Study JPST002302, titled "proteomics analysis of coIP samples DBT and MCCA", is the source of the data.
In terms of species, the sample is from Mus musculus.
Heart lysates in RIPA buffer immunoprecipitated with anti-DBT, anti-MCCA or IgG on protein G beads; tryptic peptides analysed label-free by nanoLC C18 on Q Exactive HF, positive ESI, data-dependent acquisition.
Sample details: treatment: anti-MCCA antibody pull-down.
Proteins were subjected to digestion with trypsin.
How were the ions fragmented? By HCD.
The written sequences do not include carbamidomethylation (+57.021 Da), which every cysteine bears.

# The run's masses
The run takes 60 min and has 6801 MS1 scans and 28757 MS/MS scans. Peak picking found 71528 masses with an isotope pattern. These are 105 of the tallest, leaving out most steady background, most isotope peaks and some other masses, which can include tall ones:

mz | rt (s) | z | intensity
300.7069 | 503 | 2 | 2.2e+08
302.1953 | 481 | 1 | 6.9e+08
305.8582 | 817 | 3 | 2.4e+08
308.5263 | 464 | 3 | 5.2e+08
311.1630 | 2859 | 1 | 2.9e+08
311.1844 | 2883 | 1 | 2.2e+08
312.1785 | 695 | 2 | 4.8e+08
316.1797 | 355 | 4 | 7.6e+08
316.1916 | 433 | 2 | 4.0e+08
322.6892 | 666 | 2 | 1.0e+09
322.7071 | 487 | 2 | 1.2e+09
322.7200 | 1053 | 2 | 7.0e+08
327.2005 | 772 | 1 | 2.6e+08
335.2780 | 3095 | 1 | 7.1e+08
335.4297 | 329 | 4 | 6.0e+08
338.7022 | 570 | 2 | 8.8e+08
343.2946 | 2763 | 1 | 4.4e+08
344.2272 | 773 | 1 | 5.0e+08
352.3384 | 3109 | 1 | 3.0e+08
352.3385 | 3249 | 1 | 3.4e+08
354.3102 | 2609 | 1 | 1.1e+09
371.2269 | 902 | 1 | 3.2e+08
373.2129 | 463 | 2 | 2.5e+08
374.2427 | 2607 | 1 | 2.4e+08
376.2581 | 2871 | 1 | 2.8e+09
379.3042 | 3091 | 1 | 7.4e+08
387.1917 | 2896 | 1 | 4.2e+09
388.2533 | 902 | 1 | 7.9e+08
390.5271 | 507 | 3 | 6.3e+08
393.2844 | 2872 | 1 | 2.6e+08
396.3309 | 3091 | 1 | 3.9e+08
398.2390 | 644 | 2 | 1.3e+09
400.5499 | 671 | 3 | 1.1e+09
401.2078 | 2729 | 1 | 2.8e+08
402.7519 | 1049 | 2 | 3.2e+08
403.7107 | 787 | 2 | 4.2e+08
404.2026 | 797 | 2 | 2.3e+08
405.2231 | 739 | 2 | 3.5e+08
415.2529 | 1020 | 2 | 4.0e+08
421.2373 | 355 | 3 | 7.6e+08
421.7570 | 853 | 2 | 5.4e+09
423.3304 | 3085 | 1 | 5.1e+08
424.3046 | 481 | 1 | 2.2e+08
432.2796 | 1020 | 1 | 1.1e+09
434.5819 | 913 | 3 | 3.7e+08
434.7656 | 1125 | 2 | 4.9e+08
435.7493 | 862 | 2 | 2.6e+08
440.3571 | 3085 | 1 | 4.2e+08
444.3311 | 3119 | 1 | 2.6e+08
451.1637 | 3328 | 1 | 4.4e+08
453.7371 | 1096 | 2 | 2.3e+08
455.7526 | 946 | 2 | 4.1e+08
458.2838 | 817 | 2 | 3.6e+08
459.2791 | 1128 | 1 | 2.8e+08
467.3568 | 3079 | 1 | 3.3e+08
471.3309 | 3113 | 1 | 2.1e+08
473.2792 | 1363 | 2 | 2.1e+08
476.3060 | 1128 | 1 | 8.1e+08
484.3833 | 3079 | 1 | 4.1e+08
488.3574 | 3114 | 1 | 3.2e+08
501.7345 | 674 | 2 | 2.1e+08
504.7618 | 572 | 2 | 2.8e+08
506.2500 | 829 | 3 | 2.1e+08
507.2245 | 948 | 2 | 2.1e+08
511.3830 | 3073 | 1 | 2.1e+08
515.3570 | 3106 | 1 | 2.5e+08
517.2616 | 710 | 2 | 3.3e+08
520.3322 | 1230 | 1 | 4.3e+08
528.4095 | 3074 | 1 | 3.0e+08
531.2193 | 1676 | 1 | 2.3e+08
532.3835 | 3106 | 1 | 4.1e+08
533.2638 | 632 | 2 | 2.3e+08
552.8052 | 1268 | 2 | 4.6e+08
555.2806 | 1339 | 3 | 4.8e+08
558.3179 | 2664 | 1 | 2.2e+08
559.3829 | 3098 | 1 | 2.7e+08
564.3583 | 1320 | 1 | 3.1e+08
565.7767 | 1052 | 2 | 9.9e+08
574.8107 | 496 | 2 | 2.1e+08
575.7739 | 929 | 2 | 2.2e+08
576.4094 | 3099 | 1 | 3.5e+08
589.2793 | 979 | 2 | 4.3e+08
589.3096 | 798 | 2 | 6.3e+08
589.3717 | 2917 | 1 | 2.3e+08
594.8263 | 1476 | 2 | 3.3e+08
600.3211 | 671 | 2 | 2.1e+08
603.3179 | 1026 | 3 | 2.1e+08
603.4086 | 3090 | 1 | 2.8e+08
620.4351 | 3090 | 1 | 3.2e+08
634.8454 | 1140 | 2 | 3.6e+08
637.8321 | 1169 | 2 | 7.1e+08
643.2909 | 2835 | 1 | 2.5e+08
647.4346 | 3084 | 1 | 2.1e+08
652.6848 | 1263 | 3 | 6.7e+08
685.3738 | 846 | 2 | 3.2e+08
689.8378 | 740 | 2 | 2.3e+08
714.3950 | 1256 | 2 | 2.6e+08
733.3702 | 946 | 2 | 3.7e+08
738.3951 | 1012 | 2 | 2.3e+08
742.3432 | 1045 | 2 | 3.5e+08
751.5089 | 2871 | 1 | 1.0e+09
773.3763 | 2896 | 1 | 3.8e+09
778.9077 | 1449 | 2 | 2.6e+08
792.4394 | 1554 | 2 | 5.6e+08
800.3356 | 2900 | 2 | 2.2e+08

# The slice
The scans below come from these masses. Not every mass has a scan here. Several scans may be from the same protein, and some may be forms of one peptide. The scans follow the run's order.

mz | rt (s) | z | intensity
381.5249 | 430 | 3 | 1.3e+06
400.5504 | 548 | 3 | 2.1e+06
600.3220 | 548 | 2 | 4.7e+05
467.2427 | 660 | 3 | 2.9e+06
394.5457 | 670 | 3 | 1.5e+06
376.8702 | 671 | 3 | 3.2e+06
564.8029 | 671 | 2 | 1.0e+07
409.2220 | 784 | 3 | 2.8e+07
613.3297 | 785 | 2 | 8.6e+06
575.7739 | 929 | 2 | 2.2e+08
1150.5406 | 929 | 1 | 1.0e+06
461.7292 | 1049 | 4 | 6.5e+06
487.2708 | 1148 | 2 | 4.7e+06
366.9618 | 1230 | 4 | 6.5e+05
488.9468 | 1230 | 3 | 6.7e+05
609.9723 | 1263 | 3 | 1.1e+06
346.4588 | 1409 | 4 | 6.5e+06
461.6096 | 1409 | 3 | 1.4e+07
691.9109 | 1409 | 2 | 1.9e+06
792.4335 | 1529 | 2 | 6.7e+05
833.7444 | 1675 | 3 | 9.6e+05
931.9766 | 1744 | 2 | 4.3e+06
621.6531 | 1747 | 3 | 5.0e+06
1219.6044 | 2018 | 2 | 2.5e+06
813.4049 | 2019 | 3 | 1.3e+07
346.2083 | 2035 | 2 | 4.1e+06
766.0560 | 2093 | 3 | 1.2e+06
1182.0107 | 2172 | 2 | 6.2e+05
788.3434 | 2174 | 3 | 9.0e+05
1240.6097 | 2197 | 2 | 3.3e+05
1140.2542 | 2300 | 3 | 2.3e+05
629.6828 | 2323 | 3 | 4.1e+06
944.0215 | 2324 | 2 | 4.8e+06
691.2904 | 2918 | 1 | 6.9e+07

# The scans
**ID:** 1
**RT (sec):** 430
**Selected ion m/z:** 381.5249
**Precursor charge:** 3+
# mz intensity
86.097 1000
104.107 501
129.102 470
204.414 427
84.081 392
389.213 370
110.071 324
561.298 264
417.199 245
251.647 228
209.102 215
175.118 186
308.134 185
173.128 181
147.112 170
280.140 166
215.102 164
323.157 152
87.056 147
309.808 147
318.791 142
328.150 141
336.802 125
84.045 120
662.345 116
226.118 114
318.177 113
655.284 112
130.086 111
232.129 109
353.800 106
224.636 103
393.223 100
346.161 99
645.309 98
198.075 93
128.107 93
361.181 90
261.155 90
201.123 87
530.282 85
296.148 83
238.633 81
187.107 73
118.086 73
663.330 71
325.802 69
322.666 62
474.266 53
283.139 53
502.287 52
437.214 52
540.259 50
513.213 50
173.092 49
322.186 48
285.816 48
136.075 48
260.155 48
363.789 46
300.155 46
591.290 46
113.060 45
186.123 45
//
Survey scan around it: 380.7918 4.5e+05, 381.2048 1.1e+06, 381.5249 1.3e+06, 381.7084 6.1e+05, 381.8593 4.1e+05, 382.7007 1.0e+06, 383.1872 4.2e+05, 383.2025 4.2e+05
Fragment ions: [(147.112, "y1"), (261.155, "y2"), (318.177, "y3"), (389.213, "y4"), (280.140, "b3"), (393.223, "b4"), (540.259, "b5"), (655.284, "b6"), (328.150, "b6²⁺"), (129.102, "y1-H2O"), (130.086, "y1-NH3"), (591.290, "b6-CH4SO"), (322.186, "internal AHL"), (513.213, "internal HLM[Oxidation]D"), (84.081, "imm(K-NH3)"), (86.097, "imm(L/I)"), (87.056, "imm(N)"), (110.071, "imm(H)")]
Call: AAHLM[Oxidation]DVAGNK, probability 99%
Source protein: Acyl-CoA dehydrogenase family member 10 (Acad10, Q8K370)

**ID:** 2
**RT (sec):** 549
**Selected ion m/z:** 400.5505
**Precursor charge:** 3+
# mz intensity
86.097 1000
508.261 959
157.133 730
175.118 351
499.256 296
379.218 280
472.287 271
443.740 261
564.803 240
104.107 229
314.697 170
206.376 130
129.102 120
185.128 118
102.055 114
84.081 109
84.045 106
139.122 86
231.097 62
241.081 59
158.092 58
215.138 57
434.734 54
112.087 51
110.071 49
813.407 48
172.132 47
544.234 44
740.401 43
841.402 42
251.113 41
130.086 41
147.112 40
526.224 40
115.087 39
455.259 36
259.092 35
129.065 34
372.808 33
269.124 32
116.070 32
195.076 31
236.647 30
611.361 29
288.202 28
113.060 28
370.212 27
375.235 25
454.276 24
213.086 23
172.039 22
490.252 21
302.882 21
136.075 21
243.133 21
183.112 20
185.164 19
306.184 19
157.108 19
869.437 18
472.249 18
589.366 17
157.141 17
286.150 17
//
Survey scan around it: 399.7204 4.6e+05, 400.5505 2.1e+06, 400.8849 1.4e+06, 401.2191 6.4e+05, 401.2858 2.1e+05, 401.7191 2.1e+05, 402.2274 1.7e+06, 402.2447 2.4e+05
Fragment ions: [(175.118, "y1"), (288.202, "y2"), (375.235, "y3"), (472.287, "y4"), (236.647, "y4²⁺"), (314.697, "y5²⁺"), (379.218, "y6²⁺"), (443.740, "y7²⁺"), (508.261, "y8²⁺"), (564.803, "y9²⁺"), (185.128, "b2"), (157.108, "y1-H2O"), (158.092, "y1-NH3"), (454.276, "y4-H2O"), (455.259, "y4-NH3"), (611.361, "y5-NH3"), (306.184, "y5-NH3²⁺"), (740.401, "y6-NH3"), (370.212, "y6-H2O²⁺"), (869.437, "y7-NH3"), (434.734, "y7-H2O²⁺"), (499.256, "y8-H2O²⁺"), (157.133, "a2"), (215.138, "internal LE-CO"), (231.097, "internal EE-CO"), (241.081, "internal EE-H2O"), (243.133, "internal LE"), (259.092, "internal EE"), (286.150, "internal ER"), (544.234, "internal EEER"), (84.045, "imm(E-H2O)"), (86.097, "imm(L/I)"), (102.055, "imm(E)"), (112.087, "imm(R-NH3)")]
Call: ALEEERPSLR, probability 99%
Source protein: Ribonuclease inhibitor (Rnh1, Q91VI7)

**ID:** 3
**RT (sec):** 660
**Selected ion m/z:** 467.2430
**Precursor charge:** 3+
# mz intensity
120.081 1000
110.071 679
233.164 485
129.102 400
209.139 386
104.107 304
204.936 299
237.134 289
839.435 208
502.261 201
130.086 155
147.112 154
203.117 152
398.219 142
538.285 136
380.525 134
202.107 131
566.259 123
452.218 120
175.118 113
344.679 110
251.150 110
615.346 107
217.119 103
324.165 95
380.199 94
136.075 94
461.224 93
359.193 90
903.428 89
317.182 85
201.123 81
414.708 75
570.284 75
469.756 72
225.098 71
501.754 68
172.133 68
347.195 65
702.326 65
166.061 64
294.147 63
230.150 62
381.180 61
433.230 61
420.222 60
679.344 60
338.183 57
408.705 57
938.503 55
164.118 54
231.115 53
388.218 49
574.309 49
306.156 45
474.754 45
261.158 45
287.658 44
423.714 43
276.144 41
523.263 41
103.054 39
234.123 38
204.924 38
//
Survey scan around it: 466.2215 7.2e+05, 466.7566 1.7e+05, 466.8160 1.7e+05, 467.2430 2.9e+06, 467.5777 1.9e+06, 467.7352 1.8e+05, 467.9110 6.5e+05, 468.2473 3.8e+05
Fragment ions: [(147.112, "y1"), (294.147, "y2"), (381.180, "y3"), (452.218, "y4"), (566.259, "y5"), (679.344, "y6"), (408.705, "y7²⁺"), (903.428, "y8"), (501.754, "y9²⁺"), (570.284, "y10²⁺"), (380.525, "y10³⁺"), (261.158, "b2"), (398.219, "b3"), (474.754, "b8²⁺"), (129.102, "y1-H2O"), (130.086, "y1-NH3"), (230.150, "y2-CH4SO"), (317.182, "y3-CH4SO"), (388.218, "y4-CH4SO"), (502.261, "y5-CH4SO"), (615.346, "y6-CH4SO"), (839.435, "y8-CH4SO"), (938.503, "y9-CH4SO"), (469.756, "y9-CH4SO²⁺"), (538.285, "y10-CH4SO²⁺"), (233.164, "a2"), (209.139, "internal HV-CO"), (225.098, "internal SH"), (237.134, "internal HV"), (251.150, "internal IH"), (306.156, "internal HVS-H2O"), (324.165, "internal HVS"), (338.183, "internal SHL"), (461.224, "internal HVSH"), (110.071, "imm(H)"), (120.081, "imm(F)")]
Call: FIHVSHLNASM[Oxidation]K, probability 99%
Source protein: NADH dehydrogenase [ubiquinone] 1 alpha subcomplex subunit 9, mitochondrial (Ndufa9, Q9DC69)

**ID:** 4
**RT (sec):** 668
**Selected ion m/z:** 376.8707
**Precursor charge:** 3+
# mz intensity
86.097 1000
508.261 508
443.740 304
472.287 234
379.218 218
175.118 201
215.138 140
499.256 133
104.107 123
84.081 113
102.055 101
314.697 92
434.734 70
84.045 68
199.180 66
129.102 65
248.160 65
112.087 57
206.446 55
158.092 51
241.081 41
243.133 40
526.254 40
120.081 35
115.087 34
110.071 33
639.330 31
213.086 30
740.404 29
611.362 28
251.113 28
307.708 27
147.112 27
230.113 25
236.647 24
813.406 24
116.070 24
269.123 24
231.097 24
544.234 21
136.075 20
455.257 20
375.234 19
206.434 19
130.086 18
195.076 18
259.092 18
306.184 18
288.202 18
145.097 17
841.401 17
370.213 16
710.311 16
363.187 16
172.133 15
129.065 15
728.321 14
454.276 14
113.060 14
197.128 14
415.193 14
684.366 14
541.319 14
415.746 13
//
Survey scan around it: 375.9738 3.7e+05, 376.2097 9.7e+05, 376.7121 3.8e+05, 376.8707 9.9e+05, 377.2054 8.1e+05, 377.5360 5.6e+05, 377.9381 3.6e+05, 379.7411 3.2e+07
Compared with scan 2, this peptide measures about 71.04 Da lighter. The peaks in common include that scan's y2, y3, y4, y4²⁺, y5²⁺, y6²⁺, y7²⁺ and y8²⁺.
Fragment ions: [(175.118, "y1"), (288.202, "y2"), (375.234, "y3"), (472.287, "y4"), (236.647, "y4²⁺"), (314.697, "y5²⁺"), (379.218, "y6²⁺"), (443.740, "y7²⁺"), (508.261, "y8²⁺"), (243.133, "b2"), (841.401, "b7"), (158.092, "y1-NH3"), (454.276, "y4-H2O"), (455.257, "y4-NH3"), (611.362, "y5-NH3"), (306.184, "y5-NH3²⁺"), (740.404, "y6-NH3"), (370.213, "y6-H2O²⁺"), (434.734, "y7-H2O²⁺"), (499.256, "y8-H2O²⁺"), (215.138, "a2"), (813.406, "a7"), (231.097, "internal EE-CO"), (241.081, "internal EE-H2O"), (259.092, "internal EE"), (415.193, "internal EER"), (544.234, "internal EEER"), (84.045, "imm(E-H2O)"), (86.097, "imm(L/I)"), (102.055, "imm(E)"), (112.087, "imm(R-NH3)")]
Call: LEEERPSLR, probability 99%
Source protein: Ribonuclease inhibitor (Rnh1, Q91VI7)

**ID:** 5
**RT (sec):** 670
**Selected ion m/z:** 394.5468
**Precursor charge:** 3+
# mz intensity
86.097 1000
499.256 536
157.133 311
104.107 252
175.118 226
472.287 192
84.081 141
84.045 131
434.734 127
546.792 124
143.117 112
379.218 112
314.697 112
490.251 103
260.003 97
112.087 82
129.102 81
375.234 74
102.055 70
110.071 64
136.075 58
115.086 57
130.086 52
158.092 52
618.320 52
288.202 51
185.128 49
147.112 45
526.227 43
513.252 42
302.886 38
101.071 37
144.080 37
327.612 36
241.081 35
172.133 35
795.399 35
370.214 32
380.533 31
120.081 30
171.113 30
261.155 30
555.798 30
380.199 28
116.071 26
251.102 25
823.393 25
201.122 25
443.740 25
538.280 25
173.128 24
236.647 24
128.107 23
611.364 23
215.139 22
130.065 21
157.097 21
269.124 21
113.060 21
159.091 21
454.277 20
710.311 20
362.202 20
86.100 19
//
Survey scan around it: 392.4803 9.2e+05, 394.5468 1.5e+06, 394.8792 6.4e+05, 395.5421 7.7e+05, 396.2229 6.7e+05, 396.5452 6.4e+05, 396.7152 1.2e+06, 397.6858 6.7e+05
Compared with scan 2, this peptide measures about 18.01 Da lighter. Recurring here: that scan's b2, y1, y2, y3, y4, y4²⁺, y5²⁺ and y6²⁺. Shifted by that mass, divided by the ion's charge: that scan's y7²⁺ to 434.734, y8²⁺ to 499.256, y9²⁺ to 555.798.
Fragment ions: [(175.118, "y1"), (288.202, "y2"), (375.234, "y3"), (472.287, "y4"), (236.647, "y4²⁺"), (314.697, "y5²⁺"), (379.218, "y6²⁺"), (434.734, "y7²⁺"), (499.256, "y8²⁺"), (555.798, "y9²⁺"), (185.128, "b2"), (158.092, "y1-NH3"), (454.277, "y4-H2O"), (611.364, "y5-NH3"), (370.214, "y6-H2O²⁺"), (490.251, "y8-H2O²⁺"), (546.792, "y9-H2O²⁺"), (157.133, "a2"), (173.128, "internal SL-CO"), (201.122, "internal SL"), (241.081, "internal EE[Dehydrated]"), (526.227, "internal EE[Dehydrated]ER"), (84.045, "imm(E-H2O)"), (86.097, "imm(L/I)"), (102.055, "imm(E)"), (112.087, "imm(R-NH3)")]
Call: ALEE[Dehydrated]ERPSLR, probability 50%; ALEEE[Dehydrated]RPSLR, probability 25%; ALE[Dehydrated]EERPSLR, probability 10%
Source protein: Ribonuclease inhibitor (Rnh1, Q91VI7)

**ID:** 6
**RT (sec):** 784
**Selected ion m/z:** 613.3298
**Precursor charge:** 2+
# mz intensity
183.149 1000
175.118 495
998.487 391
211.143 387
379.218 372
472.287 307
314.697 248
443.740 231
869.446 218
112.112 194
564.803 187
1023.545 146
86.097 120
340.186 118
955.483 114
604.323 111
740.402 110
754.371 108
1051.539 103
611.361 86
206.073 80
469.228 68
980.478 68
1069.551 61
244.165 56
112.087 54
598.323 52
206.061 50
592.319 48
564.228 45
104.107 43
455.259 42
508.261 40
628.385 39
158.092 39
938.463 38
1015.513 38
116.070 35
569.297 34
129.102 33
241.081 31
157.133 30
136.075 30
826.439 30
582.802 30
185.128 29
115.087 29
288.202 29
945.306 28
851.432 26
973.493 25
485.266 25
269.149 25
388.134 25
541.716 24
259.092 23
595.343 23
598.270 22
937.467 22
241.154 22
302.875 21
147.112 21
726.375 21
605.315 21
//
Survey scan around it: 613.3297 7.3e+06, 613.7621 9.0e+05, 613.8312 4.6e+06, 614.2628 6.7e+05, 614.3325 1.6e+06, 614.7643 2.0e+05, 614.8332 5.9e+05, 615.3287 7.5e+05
Relative to scan 2, this peptide measures about 26.02 Da heavier. Shared peaks include that scan's y1, y2, y4, y5²⁺, y6²⁺, y7²⁺, y8²⁺ and y9²⁺. Shifted by that mass: scan 2's b2 to 211.143.
Fragment ions: [(175.118, "y1"), (288.202, "y2"), (472.287, "y4"), (628.385, "y5"), (314.697, "y5²⁺"), (379.218, "y6²⁺"), (443.740, "y7²⁺"), (1015.513, "y8"), (508.261, "y8²⁺"), (564.803, "y9²⁺"), (211.143, "b2"), (340.186, "b3"), (469.228, "b4"), (598.270, "b5"), (754.371, "b6"), (938.463, "b8"), (1051.539, "b9"), (158.092, "y1-NH3"), (455.259, "y4-NH3"), (611.361, "y5-NH3"), (740.402, "y6-NH3"), (869.446, "y7-NH3"), (998.487, "y8-NH3"), (183.149, "a2"), (726.375, "a6"), (1023.545, "a9"), (604.323, "precursor-H2O²⁺"), (241.081, "internal EE-H2O"), (259.092, "internal EE"), (388.134, "internal EEE"), (86.097, "imm(L/I)"), (112.087, "imm(R-NH3)")]
Call: [Delta:H(2)C(2)]-ALEEERPSLR, probability 85%
Source protein: Ribonuclease inhibitor (Rnh1, Q91VI7)

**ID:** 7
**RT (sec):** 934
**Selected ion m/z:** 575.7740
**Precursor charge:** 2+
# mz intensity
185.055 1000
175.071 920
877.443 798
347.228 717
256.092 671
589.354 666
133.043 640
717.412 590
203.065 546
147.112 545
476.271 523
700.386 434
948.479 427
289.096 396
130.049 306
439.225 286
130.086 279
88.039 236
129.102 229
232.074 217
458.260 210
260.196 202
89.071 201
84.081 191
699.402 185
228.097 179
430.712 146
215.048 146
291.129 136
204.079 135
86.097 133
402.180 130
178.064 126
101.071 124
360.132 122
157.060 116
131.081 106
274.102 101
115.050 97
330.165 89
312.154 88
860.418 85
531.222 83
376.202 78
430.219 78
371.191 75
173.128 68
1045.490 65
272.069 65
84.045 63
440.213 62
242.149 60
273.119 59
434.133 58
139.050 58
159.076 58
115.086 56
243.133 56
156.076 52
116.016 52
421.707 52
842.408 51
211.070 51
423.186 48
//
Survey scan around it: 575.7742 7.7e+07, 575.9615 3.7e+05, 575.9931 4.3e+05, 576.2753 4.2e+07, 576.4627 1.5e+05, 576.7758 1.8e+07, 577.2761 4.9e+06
Fragment ions: [(147.112, "y1"), (260.196, "y2"), (347.228, "y3"), (476.271, "y4"), (589.354, "y5"), (717.412, "y6"), (877.443, "y7"), (439.225, "y7²⁺"), (948.479, "y8"), (203.065, "b2"), (274.102, "b3"), (434.133, "b4"), (129.102, "y1-H2O"), (130.086, "y1-NH3"), (458.260, "y4-H2O"), (699.402, "y6-H2O"), (700.386, "y6-NH3"), (860.418, "y7-NH3"), (430.219, "y7-H2O²⁺"), (430.712, "y7-NH3²⁺"), (185.055, "b2-H2O"), (256.092, "b3-H2O"), (88.039, "a1"), (175.071, "a2"), (131.081, "internal SA-CO"), (159.076, "internal SA"), (204.079, "internal AC-CO"), (232.074, "internal AC"), (242.149, "internal QL"), (243.133, "internal LE"), (289.096, "internal CQ"), (312.154, "internal LES-H2O"), (330.165, "internal LES"), (360.132, "internal ACQ"), (371.191, "internal QLE"), (402.180, "internal CQL"), (531.222, "internal CQLE"), (84.045, "imm(E-H2O)"), (84.081, "imm(K-NH3)"), (86.097, "imm(L/I)"), (101.071, "imm(Q)"), (133.043, "imm(C(cam))")]
Call: DSACQLESLK, probability 99%
Source protein: Ribonuclease inhibitor (Rnh1, Q91VI7)

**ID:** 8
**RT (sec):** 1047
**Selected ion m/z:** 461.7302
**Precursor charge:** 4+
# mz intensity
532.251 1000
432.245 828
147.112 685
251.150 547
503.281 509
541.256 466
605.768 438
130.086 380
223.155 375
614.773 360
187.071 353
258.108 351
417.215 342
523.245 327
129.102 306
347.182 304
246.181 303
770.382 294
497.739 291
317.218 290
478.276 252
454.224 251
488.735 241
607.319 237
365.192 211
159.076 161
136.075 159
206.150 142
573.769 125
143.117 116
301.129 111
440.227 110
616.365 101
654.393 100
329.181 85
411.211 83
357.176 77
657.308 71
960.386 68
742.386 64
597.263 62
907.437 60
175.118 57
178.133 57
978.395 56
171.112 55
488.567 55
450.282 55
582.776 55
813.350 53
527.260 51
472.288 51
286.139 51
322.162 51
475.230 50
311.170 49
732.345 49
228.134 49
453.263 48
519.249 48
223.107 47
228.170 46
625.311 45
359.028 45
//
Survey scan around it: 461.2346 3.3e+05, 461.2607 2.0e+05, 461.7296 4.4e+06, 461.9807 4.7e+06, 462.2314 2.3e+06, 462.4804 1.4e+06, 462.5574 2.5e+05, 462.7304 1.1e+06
Fragment ions: [(147.112, "y1"), (246.181, "y2"), (317.218, "y3"), (432.245, "y4"), (503.281, "y5"), (616.365, "y6"), (251.150, "b2"), (365.192, "b3"), (478.276, "b4"), (607.319, "b5"), (770.382, "b6"), (907.437, "b7"), (454.224, "b7²⁺"), (497.739, "b8²⁺"), (541.256, "b9²⁺"), (614.773, "b10²⁺"), (129.102, "y1-H2O"), (130.086, "y1-NH3"), (228.170, "y2-H2O"), (347.182, "b3-H2O"), (488.735, "b8-H2O²⁺"), (532.251, "b9-H2O²⁺"), (605.768, "b10-H2O²⁺"), (223.155, "a2"), (450.282, "a4"), (742.386, "a6"), (143.117, "internal AV-CO"), (159.076, "internal AD-CO"), (171.112, "internal AV"), (187.071, "internal AD"), (228.134, "internal LN"), (258.108, "internal ADA"), (286.139, "internal DAV"), (301.129, "internal YH"), (357.176, "internal NLE"), (136.075, "imm(Y)")]
Call: HLNLEYHSSM[Oxidation]IADAVK, probability 99%
Source protein: Isocitrate dehydrogenase [NAD] subunit, mitochondrial (Idh3b, Q91VA7)

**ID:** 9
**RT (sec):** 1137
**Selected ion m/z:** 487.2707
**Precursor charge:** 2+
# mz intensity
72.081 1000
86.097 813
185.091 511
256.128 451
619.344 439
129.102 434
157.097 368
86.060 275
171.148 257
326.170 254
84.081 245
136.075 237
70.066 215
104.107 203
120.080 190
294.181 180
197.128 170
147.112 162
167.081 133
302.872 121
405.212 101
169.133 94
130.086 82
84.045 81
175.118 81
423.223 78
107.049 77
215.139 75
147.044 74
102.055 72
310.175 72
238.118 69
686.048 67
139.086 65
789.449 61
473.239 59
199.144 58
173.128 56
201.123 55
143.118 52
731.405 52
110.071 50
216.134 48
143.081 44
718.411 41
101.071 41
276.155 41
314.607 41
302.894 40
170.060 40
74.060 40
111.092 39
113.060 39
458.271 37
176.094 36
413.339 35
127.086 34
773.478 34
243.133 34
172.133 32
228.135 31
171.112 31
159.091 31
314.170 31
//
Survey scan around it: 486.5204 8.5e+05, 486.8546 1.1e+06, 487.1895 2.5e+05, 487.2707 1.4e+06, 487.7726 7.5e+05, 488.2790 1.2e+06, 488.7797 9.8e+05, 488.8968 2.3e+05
Fragment ions: [(147.112, "y1"), (294.181, "y2"), (423.223, "y3"), (619.344, "y5"), (310.175, "y5²⁺"), (718.411, "y6"), (789.449, "y7"), (185.091, "b2"), (256.128, "b3"), (129.102, "y1-H2O"), (130.086, "y1-NH3"), (405.212, "y3-H2O"), (167.081, "b2-H2O"), (238.118, "b3-H2O"), (86.060, "a1"), (157.097, "a2"), (228.135, "a3"), (143.081, "internal AA"), (143.118, "internal AV-CO"), (169.133, "internal VP-CO"), (171.112, "internal AV"), (197.128, "internal VP"), (326.170, "internal PVE"), (473.239, "internal PVEF"), (70.066, "imm(P)"), (72.081, "imm(V)"), (84.045, "imm(E-H2O)"), (84.081, "imm(K-NH3)"), (102.055, "imm(E)"), (120.080, "imm(F)")]
Call: [Acetyl]-AAAVPVEFK, probability 80%
Source protein: Isocitrate dehydrogenase [NAD] subunit, mitochondrial (Idh3b, Q91VA7), if the peptide is right

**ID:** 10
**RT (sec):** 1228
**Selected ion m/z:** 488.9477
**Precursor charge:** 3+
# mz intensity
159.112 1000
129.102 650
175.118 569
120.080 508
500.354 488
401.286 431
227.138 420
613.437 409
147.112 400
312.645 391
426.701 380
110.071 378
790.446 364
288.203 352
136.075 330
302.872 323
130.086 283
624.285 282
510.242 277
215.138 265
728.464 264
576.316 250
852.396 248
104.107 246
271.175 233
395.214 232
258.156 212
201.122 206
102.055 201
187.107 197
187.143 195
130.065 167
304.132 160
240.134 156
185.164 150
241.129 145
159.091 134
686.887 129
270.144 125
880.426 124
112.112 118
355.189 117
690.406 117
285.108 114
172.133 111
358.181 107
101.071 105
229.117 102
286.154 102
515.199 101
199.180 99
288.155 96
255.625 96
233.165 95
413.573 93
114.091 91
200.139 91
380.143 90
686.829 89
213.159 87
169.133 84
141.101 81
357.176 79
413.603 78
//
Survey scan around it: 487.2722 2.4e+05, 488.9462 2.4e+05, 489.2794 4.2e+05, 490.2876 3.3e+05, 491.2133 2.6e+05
Fragment ions: [(175.118, "y1"), (288.203, "y2"), (401.286, "y3"), (500.354, "y4"), (613.437, "y5"), (728.464, "y6"), (258.156, "b2"), (395.214, "b3"), (510.242, "b4"), (255.625, "b4²⁺"), (624.285, "b5"), (312.645, "b5²⁺"), (852.396, "b7"), (426.701, "b7²⁺"), (271.175, "y2-NH3"), (241.129, "b2-NH3"), (304.132, "b5-NH3²⁺"), (110.071, "imm(H)")]
Call: TRHN[Deamidated]NLDLVIIR, probability 95%
Source protein: Isocitrate dehydrogenase [NAD] subunit, mitochondrial (Idh3b, Q91VA7)

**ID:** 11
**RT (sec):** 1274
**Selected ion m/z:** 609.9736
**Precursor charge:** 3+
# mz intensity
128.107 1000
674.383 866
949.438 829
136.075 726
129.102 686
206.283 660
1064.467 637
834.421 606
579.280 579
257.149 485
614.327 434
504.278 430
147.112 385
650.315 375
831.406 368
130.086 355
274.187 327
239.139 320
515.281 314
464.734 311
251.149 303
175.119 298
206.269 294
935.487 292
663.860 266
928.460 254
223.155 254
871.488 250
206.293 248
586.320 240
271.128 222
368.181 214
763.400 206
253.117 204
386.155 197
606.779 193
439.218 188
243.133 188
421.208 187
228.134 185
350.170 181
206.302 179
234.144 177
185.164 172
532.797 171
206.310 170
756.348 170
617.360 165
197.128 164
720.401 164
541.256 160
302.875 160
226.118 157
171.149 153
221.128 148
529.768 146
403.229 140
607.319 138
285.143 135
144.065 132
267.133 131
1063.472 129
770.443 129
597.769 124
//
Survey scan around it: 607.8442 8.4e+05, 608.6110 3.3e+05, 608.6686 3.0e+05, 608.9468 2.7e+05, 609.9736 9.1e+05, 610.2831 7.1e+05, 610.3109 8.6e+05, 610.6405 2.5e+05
Against scan 8, the neutral mass is about 15.99 Da lighter. The peaks in common include scan 8's b2, b5, b9²⁺ and y1. Moved by the same mass, divided by the ion's charge: that scan's b10²⁺ to 606.779.
Fragment ions: [(147.112, "y1"), (529.768, "y10²⁺"), (251.149, "b2"), (607.319, "b5"), (541.256, "b9²⁺"), (606.779, "b10²⁺"), (756.348, "b13²⁺"), (129.102, "y1-H2O"), (130.086, "y1-NH3"), (597.769, "b10-H2O²⁺"), (223.155, "a2"), (136.075, "imm(Y)")]
Call: HLNLEYHSSMIADAVK, probability 90%
Source protein: Isocitrate dehydrogenase [NAD] subunit, mitochondrial (Idh3b, Q91VA7)

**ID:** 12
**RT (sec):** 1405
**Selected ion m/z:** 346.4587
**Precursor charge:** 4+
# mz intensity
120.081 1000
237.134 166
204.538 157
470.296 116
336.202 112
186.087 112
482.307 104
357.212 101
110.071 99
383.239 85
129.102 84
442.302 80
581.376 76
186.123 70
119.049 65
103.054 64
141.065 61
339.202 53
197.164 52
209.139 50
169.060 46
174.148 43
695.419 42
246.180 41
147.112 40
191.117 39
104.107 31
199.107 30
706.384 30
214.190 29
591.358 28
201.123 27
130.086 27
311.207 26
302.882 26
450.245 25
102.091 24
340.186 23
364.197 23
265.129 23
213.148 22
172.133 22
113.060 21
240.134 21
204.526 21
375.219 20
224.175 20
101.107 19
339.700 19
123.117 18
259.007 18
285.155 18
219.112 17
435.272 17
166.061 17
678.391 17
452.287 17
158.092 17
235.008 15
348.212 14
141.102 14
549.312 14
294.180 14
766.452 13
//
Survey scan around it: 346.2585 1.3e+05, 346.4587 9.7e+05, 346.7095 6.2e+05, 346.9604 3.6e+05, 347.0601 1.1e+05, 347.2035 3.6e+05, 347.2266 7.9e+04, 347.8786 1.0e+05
Fragment ions: [(147.112, "y1"), (246.180, "y2"), (383.239, "y3"), (482.307, "y4"), (581.376, "y5"), (695.419, "y6"), (348.212, "y6²⁺"), (766.452, "y7"), (357.212, "b3"), (470.296, "b4"), (129.102, "y1-H2O"), (130.086, "y1-NH3"), (678.391, "y6-NH3"), (339.700, "y6-NH3²⁺"), (375.219, "y7-NH3²⁺"), (224.175, "b2-H2O"), (339.202, "b3-H2O"), (340.186, "b3-NH3"), (452.287, "b4-H2O"), (101.107, "a1"), (214.190, "a2"), (442.302, "a4"), (158.092, "internal AN-CO"), (186.087, "internal AN"), (191.117, "internal FA-CO"), (209.139, "internal VH-CO"), (219.112, "internal FA"), (237.134, "internal VH"), (285.155, "internal ANV"), (336.202, "internal VVH"), (435.272, "internal VVHV"), (450.245, "internal NVVH"), (110.071, "imm(H)"), (120.081, "imm(F)")]
Call: KLDLFANVVHVK, probability 99%
Source protein: Isocitrate dehydrogenase [NAD] subunit, mitochondrial (Idh3b, Q91VA7)

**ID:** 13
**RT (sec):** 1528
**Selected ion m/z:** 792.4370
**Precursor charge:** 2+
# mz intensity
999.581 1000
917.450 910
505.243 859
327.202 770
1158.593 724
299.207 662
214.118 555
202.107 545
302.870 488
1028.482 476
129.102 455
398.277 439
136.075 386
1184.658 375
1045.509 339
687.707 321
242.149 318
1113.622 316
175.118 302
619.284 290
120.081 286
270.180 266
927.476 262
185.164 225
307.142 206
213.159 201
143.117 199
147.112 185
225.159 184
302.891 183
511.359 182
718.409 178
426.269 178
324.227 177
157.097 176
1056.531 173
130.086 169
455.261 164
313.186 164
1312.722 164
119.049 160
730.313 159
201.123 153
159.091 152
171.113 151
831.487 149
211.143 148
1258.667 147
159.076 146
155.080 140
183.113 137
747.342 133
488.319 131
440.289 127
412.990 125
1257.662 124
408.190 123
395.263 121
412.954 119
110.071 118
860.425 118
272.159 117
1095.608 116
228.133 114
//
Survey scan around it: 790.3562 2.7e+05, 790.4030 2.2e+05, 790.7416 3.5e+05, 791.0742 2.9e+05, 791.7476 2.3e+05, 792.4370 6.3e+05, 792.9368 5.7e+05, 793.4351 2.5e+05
Fragment ions: [(147.112, "y1"), (307.142, "y2"), (408.190, "y3"), (505.243, "y4"), (619.284, "y5"), (747.342, "y6"), (860.425, "y7"), (917.450, "y8"), (1045.509, "y9"), (1158.593, "y10"), (1257.662, "y11"), (157.097, "b2"), (214.118, "b3"), (327.202, "b4"), (426.269, "b5"), (130.086, "y1-NH3"), (730.313, "y6-NH3"), (1028.482, "y9-NH3"), (129.102, "a2"), (299.207, "a4"), (398.277, "a5"), (270.180, "internal VGL"), (1258.667, "y11 M+1")]
Call: GVGLVLQGLQNPTCK, probability 90%
Source protein: Ribonuclease inhibitor (Rnh1, Q91VI7)

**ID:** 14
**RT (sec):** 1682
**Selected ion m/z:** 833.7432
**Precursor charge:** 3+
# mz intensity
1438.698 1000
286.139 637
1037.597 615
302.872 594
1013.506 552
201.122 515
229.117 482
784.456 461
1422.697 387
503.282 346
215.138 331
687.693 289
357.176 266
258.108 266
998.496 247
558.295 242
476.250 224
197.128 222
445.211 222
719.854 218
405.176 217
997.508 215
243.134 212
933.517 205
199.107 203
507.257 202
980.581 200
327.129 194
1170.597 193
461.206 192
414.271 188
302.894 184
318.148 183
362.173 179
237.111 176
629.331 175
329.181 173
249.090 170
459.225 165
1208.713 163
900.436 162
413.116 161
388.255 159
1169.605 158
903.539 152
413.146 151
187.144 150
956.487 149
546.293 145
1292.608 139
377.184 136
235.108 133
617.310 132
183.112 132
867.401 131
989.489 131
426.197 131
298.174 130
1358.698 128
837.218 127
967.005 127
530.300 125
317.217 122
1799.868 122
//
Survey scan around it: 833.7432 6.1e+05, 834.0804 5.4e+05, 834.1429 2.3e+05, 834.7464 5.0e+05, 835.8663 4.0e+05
Fragment ions: [(317.217, "y3"), (617.310, "y5"), (956.487, "y8"), (1013.506, "y9"), (507.257, "y9²⁺"), (1169.605, "y11"), (1438.698, "y14"), (719.854, "y14²⁺"), (1799.868, "y17"), (900.436, "y17²⁺"), (998.496, "y19²⁺"), (229.117, "b2"), (286.139, "b3"), (357.176, "b4"), (989.489, "y19-H2O²⁺"), (201.122, "a2"), (329.181, "a4"), (258.108, "internal EGA"), (298.174, "internal PVT"), (327.129, "internal PGDG"), (362.173, "internal TM[Oxidation]L"), (405.176, "internal EGAF"), (426.197, "internal PGDGV"), (445.211, "internal PVTM[Oxidation]"), (459.225, "internal TM[Oxidation]LP"), (558.295, "internal PVTM[Oxidation]L")]
Call: VEGAFPVTM[Oxidation]LPGDGVGPELM[Dioxidation]HAVK, probability 40%
Source protein: Isocitrate dehydrogenase [NAD] subunit, mitochondrial (Idh3b, Q91VA7), if the peptide is right

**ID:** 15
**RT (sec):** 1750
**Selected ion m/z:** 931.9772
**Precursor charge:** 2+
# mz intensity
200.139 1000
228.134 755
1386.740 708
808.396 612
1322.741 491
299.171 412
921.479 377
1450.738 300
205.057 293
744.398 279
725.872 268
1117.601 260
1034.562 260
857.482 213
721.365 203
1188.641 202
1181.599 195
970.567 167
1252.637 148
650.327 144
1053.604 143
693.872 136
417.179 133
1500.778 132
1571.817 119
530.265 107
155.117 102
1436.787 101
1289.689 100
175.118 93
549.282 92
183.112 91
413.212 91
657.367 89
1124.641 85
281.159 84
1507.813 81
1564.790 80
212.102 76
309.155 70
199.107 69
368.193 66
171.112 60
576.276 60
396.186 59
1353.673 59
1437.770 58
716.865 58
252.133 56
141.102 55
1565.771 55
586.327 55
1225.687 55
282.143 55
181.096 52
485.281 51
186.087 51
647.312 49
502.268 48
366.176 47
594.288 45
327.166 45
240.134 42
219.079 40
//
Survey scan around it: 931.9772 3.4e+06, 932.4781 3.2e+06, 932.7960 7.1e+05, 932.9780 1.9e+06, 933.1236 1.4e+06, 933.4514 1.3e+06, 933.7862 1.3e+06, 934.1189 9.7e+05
Fragment ions: [(175.118, "y1"), (549.282, "y4"), (650.327, "y5"), (721.365, "y6"), (808.396, "y7"), (921.479, "y8"), (1034.562, "y9"), (1181.599, "y10"), (1252.637, "y11"), (1353.673, "y12"), (1450.738, "y13"), (725.872, "y13²⁺"), (1564.790, "y14"), (228.134, "b2"), (299.171, "b3"), (413.212, "b4"), (485.281, "y4-CH4SO"), (586.327, "y5-CH4SO"), (657.367, "y6-CH4SO"), (744.398, "y7-CH4SO"), (857.482, "y8-CH4SO"), (970.567, "y9-CH4SO"), (1117.601, "y10-CH4SO"), (1188.641, "y11-CH4SO"), (1289.689, "y12-CH4SO"), (1386.740, "y13-CH4SO"), (693.872, "y13-CH4SO²⁺"), (716.865, "y13-H2O²⁺"), (1500.778, "y14-CH4SO"), (1571.817, "y15-CH4SO"), (281.159, "b3-H2O"), (282.143, "b3-NH3"), (396.186, "b4-NH3"), (594.288, "b6-NH3"), (200.139, "a2"), (171.112, "internal PT-CO"), (181.096, "internal PT-H2O"), (186.087, "internal AN"), (199.107, "internal PT"), (212.102, "internal NP"), (219.079, "internal AM[Oxidation]"), (417.179, "internal PTAM[Oxidation]"), (530.265, "internal PTAM[Oxidation]L")]
Call: NIANPTAM[Oxidation]LLSATNM[Oxidation]LR, probability 99%
Source protein: Isocitrate dehydrogenase [NAD] subunit, mitochondrial (Idh3b, Q91VA7)

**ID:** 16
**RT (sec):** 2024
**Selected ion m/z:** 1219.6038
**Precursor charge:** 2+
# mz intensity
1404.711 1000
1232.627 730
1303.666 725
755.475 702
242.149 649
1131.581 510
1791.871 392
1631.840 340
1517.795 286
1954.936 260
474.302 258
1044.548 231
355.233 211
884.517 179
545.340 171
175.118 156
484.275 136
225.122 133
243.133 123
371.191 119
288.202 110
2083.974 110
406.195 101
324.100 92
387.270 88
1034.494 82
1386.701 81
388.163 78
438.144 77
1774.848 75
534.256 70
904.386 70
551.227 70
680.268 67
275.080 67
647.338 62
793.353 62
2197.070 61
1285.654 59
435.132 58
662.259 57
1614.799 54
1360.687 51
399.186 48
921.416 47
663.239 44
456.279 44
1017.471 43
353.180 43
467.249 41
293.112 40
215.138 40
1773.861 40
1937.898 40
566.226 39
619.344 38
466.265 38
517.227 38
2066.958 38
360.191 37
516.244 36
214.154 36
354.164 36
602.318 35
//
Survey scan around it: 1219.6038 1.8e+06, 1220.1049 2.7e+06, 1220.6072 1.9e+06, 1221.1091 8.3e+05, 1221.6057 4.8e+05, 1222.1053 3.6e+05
Fragment ions: [(175.118, "y1"), (288.202, "y2"), (387.270, "y3"), (474.302, "y4"), (545.340, "y5"), (755.475, "y7"), (884.517, "y8"), (1044.548, "y9"), (1131.581, "y10"), (1232.627, "y11"), (1303.666, "y12"), (1404.711, "y13"), (1517.795, "y14"), (1631.840, "y15"), (1791.871, "y16"), (1954.936, "y17"), (2083.974, "y18"), (2197.070, "y19"), (242.149, "b2"), (355.233, "b3"), (484.275, "b4"), (647.338, "b5"), (921.416, "b7"), (1034.494, "b8"), (1285.654, "y12-H2O"), (1386.701, "y13-H2O"), (1614.799, "y15-NH3"), (1773.861, "y16-H2O"), (1774.848, "y16-NH3"), (1937.898, "y17-NH3"), (2066.958, "y18-NH3"), (225.122, "b2-NH3"), (466.265, "b4-H2O"), (467.249, "b4-NH3"), (904.386, "b7-NH3"), (1017.471, "b8-NH3"), (214.154, "a2"), (456.279, "a4"), (619.344, "a5"), (215.138, "internal LT"), (243.133, "internal LE"), (275.080, "internal CN"), (293.112, "internal EY"), (324.100, "internal YC"), (353.180, "internal QLE-H2O"), (371.191, "internal QLE"), (388.163, "internal CNL"), (406.195, "internal LEY"), (438.144, "internal YCN"), (534.256, "internal QLEY"), (551.227, "internal YCNL"), (566.226, "internal LEYC")]
Call: LQLEYCNLTATSCEPLASVLR, probability 99%
Source protein: Ribonuclease inhibitor (Rnh1, Q91VI7)

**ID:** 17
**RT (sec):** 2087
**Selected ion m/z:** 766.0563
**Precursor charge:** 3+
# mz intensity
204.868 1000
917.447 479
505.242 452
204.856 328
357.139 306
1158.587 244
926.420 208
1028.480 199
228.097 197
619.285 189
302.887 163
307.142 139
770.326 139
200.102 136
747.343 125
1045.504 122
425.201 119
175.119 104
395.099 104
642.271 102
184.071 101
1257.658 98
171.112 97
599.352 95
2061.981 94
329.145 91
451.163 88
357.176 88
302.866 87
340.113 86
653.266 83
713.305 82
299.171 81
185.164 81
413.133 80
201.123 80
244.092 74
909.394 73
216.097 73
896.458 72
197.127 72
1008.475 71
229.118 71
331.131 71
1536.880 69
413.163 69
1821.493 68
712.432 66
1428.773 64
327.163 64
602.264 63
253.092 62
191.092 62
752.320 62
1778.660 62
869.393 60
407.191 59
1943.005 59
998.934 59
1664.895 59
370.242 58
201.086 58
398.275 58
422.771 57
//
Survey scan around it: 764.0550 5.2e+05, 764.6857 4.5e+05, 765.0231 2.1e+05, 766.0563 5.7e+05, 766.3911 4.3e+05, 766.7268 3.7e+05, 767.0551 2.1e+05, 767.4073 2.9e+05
Fragment ions: [(307.142, "y2"), (505.242, "y4"), (619.285, "y5"), (747.343, "y6"), (917.447, "y8"), (1045.504, "y9"), (1158.587, "y10"), (1257.658, "y11"), (713.305, "b7"), (770.326, "b8"), (869.393, "b9"), (926.420, "b10"), (602.264, "y5-NH3"), (1028.480, "y9-NH3"), (752.320, "b8-H2O"), (909.394, "b10-NH3"), (299.171, "internal LQG"), (329.145, "internal DGGV"), (357.176, "internal NEL")]
Call: [Delta:H(2)C(2)]-TNELGDGGVGLVLQGLQNPTCK, probability 35%
Source protein: Ribonuclease inhibitor (Rnh1, Q91VI7), if the peptide is right

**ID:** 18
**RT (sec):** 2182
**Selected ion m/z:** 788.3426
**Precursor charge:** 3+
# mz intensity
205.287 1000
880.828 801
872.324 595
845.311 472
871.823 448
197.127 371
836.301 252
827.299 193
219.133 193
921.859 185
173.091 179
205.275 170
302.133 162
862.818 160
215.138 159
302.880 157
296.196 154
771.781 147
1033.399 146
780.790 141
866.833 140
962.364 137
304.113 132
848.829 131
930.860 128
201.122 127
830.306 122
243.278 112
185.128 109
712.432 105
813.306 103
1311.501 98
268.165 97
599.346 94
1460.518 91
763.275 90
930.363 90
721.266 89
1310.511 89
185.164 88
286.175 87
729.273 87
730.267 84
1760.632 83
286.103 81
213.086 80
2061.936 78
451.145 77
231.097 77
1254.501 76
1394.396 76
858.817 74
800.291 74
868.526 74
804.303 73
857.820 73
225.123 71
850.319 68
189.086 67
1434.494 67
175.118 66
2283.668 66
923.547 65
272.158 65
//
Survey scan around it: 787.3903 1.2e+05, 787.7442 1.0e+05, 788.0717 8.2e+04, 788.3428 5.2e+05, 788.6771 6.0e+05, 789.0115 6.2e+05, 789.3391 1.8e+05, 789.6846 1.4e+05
Fragment ions: [(219.133, "y2"), (189.086, "b2"), (304.113, "b3"), (451.145, "b4"), (730.267, "b13²⁺"), (780.790, "b14²⁺"), (845.311, "b15²⁺"), (1760.632, "b16"), (880.828, "b16²⁺"), (930.363, "b17²⁺"), (201.122, "y2-H2O"), (272.158, "y3-H2O"), (286.103, "b3-H2O"), (721.266, "b13-H2O²⁺"), (771.781, "b14-H2O²⁺"), (836.301, "b15-H2O²⁺"), (871.823, "b16-H2O²⁺"), (268.165, "internal ITA-H2O"), (286.175, "internal ITA"), (302.133, "internal TEA"), (872.324, "b16-H2O²⁺ M+1"), (930.860, "b17²⁺ M+1")]
Call: TSDM[Oxidation]GGYATCHDFTEAVITALS, probability 90%
Source protein: Isocitrate dehydrogenase [NAD] subunit, mitochondrial (Idh3b, A0A668KL51)

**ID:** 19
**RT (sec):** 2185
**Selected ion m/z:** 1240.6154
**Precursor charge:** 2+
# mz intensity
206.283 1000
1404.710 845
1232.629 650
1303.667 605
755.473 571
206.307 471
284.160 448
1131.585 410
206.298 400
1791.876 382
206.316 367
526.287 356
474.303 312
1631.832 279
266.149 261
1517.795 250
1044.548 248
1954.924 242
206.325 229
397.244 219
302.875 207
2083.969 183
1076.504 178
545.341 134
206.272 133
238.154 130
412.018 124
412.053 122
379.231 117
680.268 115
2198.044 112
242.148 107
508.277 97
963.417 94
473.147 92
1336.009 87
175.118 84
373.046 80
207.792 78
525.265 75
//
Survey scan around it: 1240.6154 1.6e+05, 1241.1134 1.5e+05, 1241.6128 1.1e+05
Relative to scan 16, this peptide measures about 42.02 Da heavier. Recurring here: that scan's y11, y12, y13, y14, y15, y16, y17 and y18. Moved by the same mass: scan 16's b4 to 526.287, b7 to 963.417, b8 to 1076.504.
Fragment ions: [(175.118, "y1"), (474.303, "y4"), (545.341, "y5"), (755.473, "y7"), (1044.548, "y9"), (1131.585, "y10"), (1232.629, "y11"), (1303.667, "y12"), (1404.710, "y13"), (1517.795, "y14"), (1631.832, "y15"), (1791.876, "y16"), (1954.924, "y17"), (2083.969, "y18"), (284.160, "b2"), (397.244, "b3"), (526.287, "b4"), (963.417, "b7"), (1076.504, "b8"), (266.149, "b2-H2O"), (379.231, "b3-H2O"), (508.277, "b4-H2O"), (242.148, "internal QL")]
Call: [Acetyl]-LQLEYCNLTATSCEPLASVLR, probability 70%
Source protein: Ribonuclease inhibitor (Rnh1, Q91VI7), if the peptide is right

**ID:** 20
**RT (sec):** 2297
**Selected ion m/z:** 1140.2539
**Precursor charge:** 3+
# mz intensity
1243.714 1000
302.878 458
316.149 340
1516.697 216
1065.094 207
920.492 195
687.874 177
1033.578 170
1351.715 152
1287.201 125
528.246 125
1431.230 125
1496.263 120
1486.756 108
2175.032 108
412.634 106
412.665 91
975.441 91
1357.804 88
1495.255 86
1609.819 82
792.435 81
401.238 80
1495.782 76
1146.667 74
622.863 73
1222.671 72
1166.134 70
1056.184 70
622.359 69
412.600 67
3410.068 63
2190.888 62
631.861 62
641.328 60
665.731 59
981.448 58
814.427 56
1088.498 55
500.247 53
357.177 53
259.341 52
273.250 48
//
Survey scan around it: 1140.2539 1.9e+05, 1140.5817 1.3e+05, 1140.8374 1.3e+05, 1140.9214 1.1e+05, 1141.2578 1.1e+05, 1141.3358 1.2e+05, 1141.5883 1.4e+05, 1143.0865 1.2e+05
Fragment ions: [(622.863, "y10²⁺"), (1357.804, "y11"), (1287.201, "y21²⁺"), (1351.715, "y22²⁺"), (1495.782, "y24²⁺"), (1609.819, "y26²⁺"), (316.149, "b3"), (1516.697, "b13"), (2175.032, "b18"), (1486.756, "y24-H2O²⁺"), (357.177, "internal DIQ")]
Call: SLDIQCEQLSDARW[Oxidation]TELLPLIQQYEVVR, probability 35%
Source protein: Ribonuclease inhibitor (Rnh1, Q91VI7), if the peptide is right

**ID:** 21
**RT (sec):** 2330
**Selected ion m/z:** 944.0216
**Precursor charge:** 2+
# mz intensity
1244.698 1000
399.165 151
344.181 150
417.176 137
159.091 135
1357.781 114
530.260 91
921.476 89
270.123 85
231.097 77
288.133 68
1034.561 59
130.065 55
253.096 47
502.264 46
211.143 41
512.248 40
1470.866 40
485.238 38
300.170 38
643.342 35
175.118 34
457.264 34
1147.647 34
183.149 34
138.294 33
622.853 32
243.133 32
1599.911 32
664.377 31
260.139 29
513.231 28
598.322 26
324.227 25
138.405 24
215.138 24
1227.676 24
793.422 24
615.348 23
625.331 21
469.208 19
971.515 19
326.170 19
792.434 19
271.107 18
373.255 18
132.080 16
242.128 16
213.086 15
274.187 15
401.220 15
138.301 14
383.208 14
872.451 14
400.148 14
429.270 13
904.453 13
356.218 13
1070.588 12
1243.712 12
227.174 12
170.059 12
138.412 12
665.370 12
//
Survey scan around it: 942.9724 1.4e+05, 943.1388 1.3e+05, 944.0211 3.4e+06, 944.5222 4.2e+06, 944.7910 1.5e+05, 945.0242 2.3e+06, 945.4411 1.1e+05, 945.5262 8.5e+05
Fragment ions: [(175.118, "y1"), (274.187, "y2"), (373.255, "y3"), (793.422, "y6"), (921.476, "y7"), (1034.561, "y8"), (1147.647, "y9"), (1244.698, "y10"), (622.853, "y10²⁺"), (1357.781, "y11"), (1470.866, "y12"), (1599.911, "y13"), (288.133, "b2"), (417.176, "b3"), (530.260, "b4"), (643.342, "b5"), (904.453, "y7-NH3"), (1227.676, "y10-NH3"), (270.123, "b2-H2O"), (399.165, "b3-H2O"), (512.248, "b4-H2O"), (625.331, "b5-H2O"), (260.139, "a2"), (502.264, "a4"), (615.348, "a5"), (183.149, "internal LP-CO"), (211.143, "internal LP"), (213.086, "internal TE-H2O"), (215.138, "internal EL-CO"), (227.174, "internal LL"), (231.097, "internal TE"), (243.133, "internal EL"), (324.227, "internal LLP"), (326.170, "internal TEL-H2O"), (344.181, "internal TEL"), (356.218, "internal ELL"), (457.264, "internal TELL"), (159.091, "imm(W)")]
Call: WTELLPLIQQYEVVR, probability 99%
Source protein: Ribonuclease inhibitor (Rnh1, Q91VI7)

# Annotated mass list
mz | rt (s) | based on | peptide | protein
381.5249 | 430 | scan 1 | AAHLM[Oxidation]DVAGNK | Acad10
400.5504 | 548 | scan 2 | ALEEERPSLR | Rnh1
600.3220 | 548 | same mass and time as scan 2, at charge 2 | ALEEERPSLR | Rnh1
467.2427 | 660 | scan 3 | FIHVSHLNASM[Oxidation]K | Ndufa9
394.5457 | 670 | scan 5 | ALEE[Dehydrated]ERPSLR (site uncertain) | Rnh1
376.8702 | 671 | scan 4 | LEEERPSLR | Rnh1
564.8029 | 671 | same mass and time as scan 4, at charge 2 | LEEERPSLR | Rnh1
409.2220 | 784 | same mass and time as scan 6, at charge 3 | [Delta:H(2)C(2)]-ALEEERPSLR | Rnh1
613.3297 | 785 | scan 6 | [Delta:H(2)C(2)]-ALEEERPSLR | Rnh1
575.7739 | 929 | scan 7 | DSACQLESLK | Rnh1
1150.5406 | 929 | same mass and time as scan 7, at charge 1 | DSACQLESLK | Rnh1
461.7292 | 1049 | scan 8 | HLNLEYHSSM[Oxidation]IADAVK | Idh3b
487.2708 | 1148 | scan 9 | [Acetyl]-AAAVPVEFK (uncertain) | Idh3b, if the peptide is right
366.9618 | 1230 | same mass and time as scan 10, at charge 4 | TRHN[Deamidated]NLDLVIIR | Idh3b
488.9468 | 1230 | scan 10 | TRHN[Deamidated]NLDLVIIR | Idh3b
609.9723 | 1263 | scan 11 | HLNLEYHSSMIADAVK | Idh3b
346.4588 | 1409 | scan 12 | KLDLFANVVHVK | Idh3b
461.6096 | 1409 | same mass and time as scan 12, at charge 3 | KLDLFANVVHVK | Idh3b
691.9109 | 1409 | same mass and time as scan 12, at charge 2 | KLDLFANVVHVK | Idh3b
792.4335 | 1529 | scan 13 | GVGLVLQGLQNPTCK | Rnh1
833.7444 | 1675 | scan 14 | VEGAFPVTM[Oxidation]LPGDGVGPELM[Dioxidation]HAVK (only a guess) | Idh3b, if the peptide is right
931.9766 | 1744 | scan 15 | NIANPTAM[Oxidation]LLSATNM[Oxidation]LR | Idh3b
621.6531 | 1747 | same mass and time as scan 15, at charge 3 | NIANPTAM[Oxidation]LLSATNM[Oxidation]LR | Idh3b
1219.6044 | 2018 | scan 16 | LQLEYCNLTATSCEPLASVLR | Rnh1
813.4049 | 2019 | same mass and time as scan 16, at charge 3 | LQLEYCNLTATSCEPLASVLR | Rnh1
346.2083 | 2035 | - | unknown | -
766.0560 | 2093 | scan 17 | [Delta:H(2)C(2)]-TNELGDGGVGLVLQGLQNPTCK (only a guess) | Rnh1, if the peptide is right
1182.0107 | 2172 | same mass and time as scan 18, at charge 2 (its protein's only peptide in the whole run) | TSDM[Oxidation]GGYATCHDFTEAVITALS | Idh3b (rests on one peptide)
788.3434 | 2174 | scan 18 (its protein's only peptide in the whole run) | TSDM[Oxidation]GGYATCHDFTEAVITALS | Idh3b (rests on one peptide)
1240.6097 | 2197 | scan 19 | [Acetyl]-LQLEYCNLTATSCEPLASVLR (uncertain) | Rnh1, if the peptide is right
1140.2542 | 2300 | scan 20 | SLDIQCEQLSDARW[Oxidation]TELLPLIQQYEVVR (only a guess) | Rnh1, if the peptide is right
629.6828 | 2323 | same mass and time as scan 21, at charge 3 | WTELLPLIQQYEVVR | Rnh1
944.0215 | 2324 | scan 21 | WTELLPLIQQYEVVR | Rnh1
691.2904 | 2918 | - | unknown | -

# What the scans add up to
- Scans 2, 4, 5, 6, 7, 13, 16 and 21: 6 peptides of Ribonuclease inhibitor (Rnh1, Q91VI7). These scans cover residues 15-29, 67-81, 142-162, 191-200 and 444-453 of its 456 residues. Scans 17, 19 and 20 may belong here too.
- Scans 8, 10, 11, 12 and 15: 4 peptides of Isocitrate dehydrogenase [NAD] subunit, mitochondrial (Idh3b, Q91VA7). These scans cover residues 134-145, 152-163 and 317-349 of its 384 residues. Scans 9 and 14 may belong here too.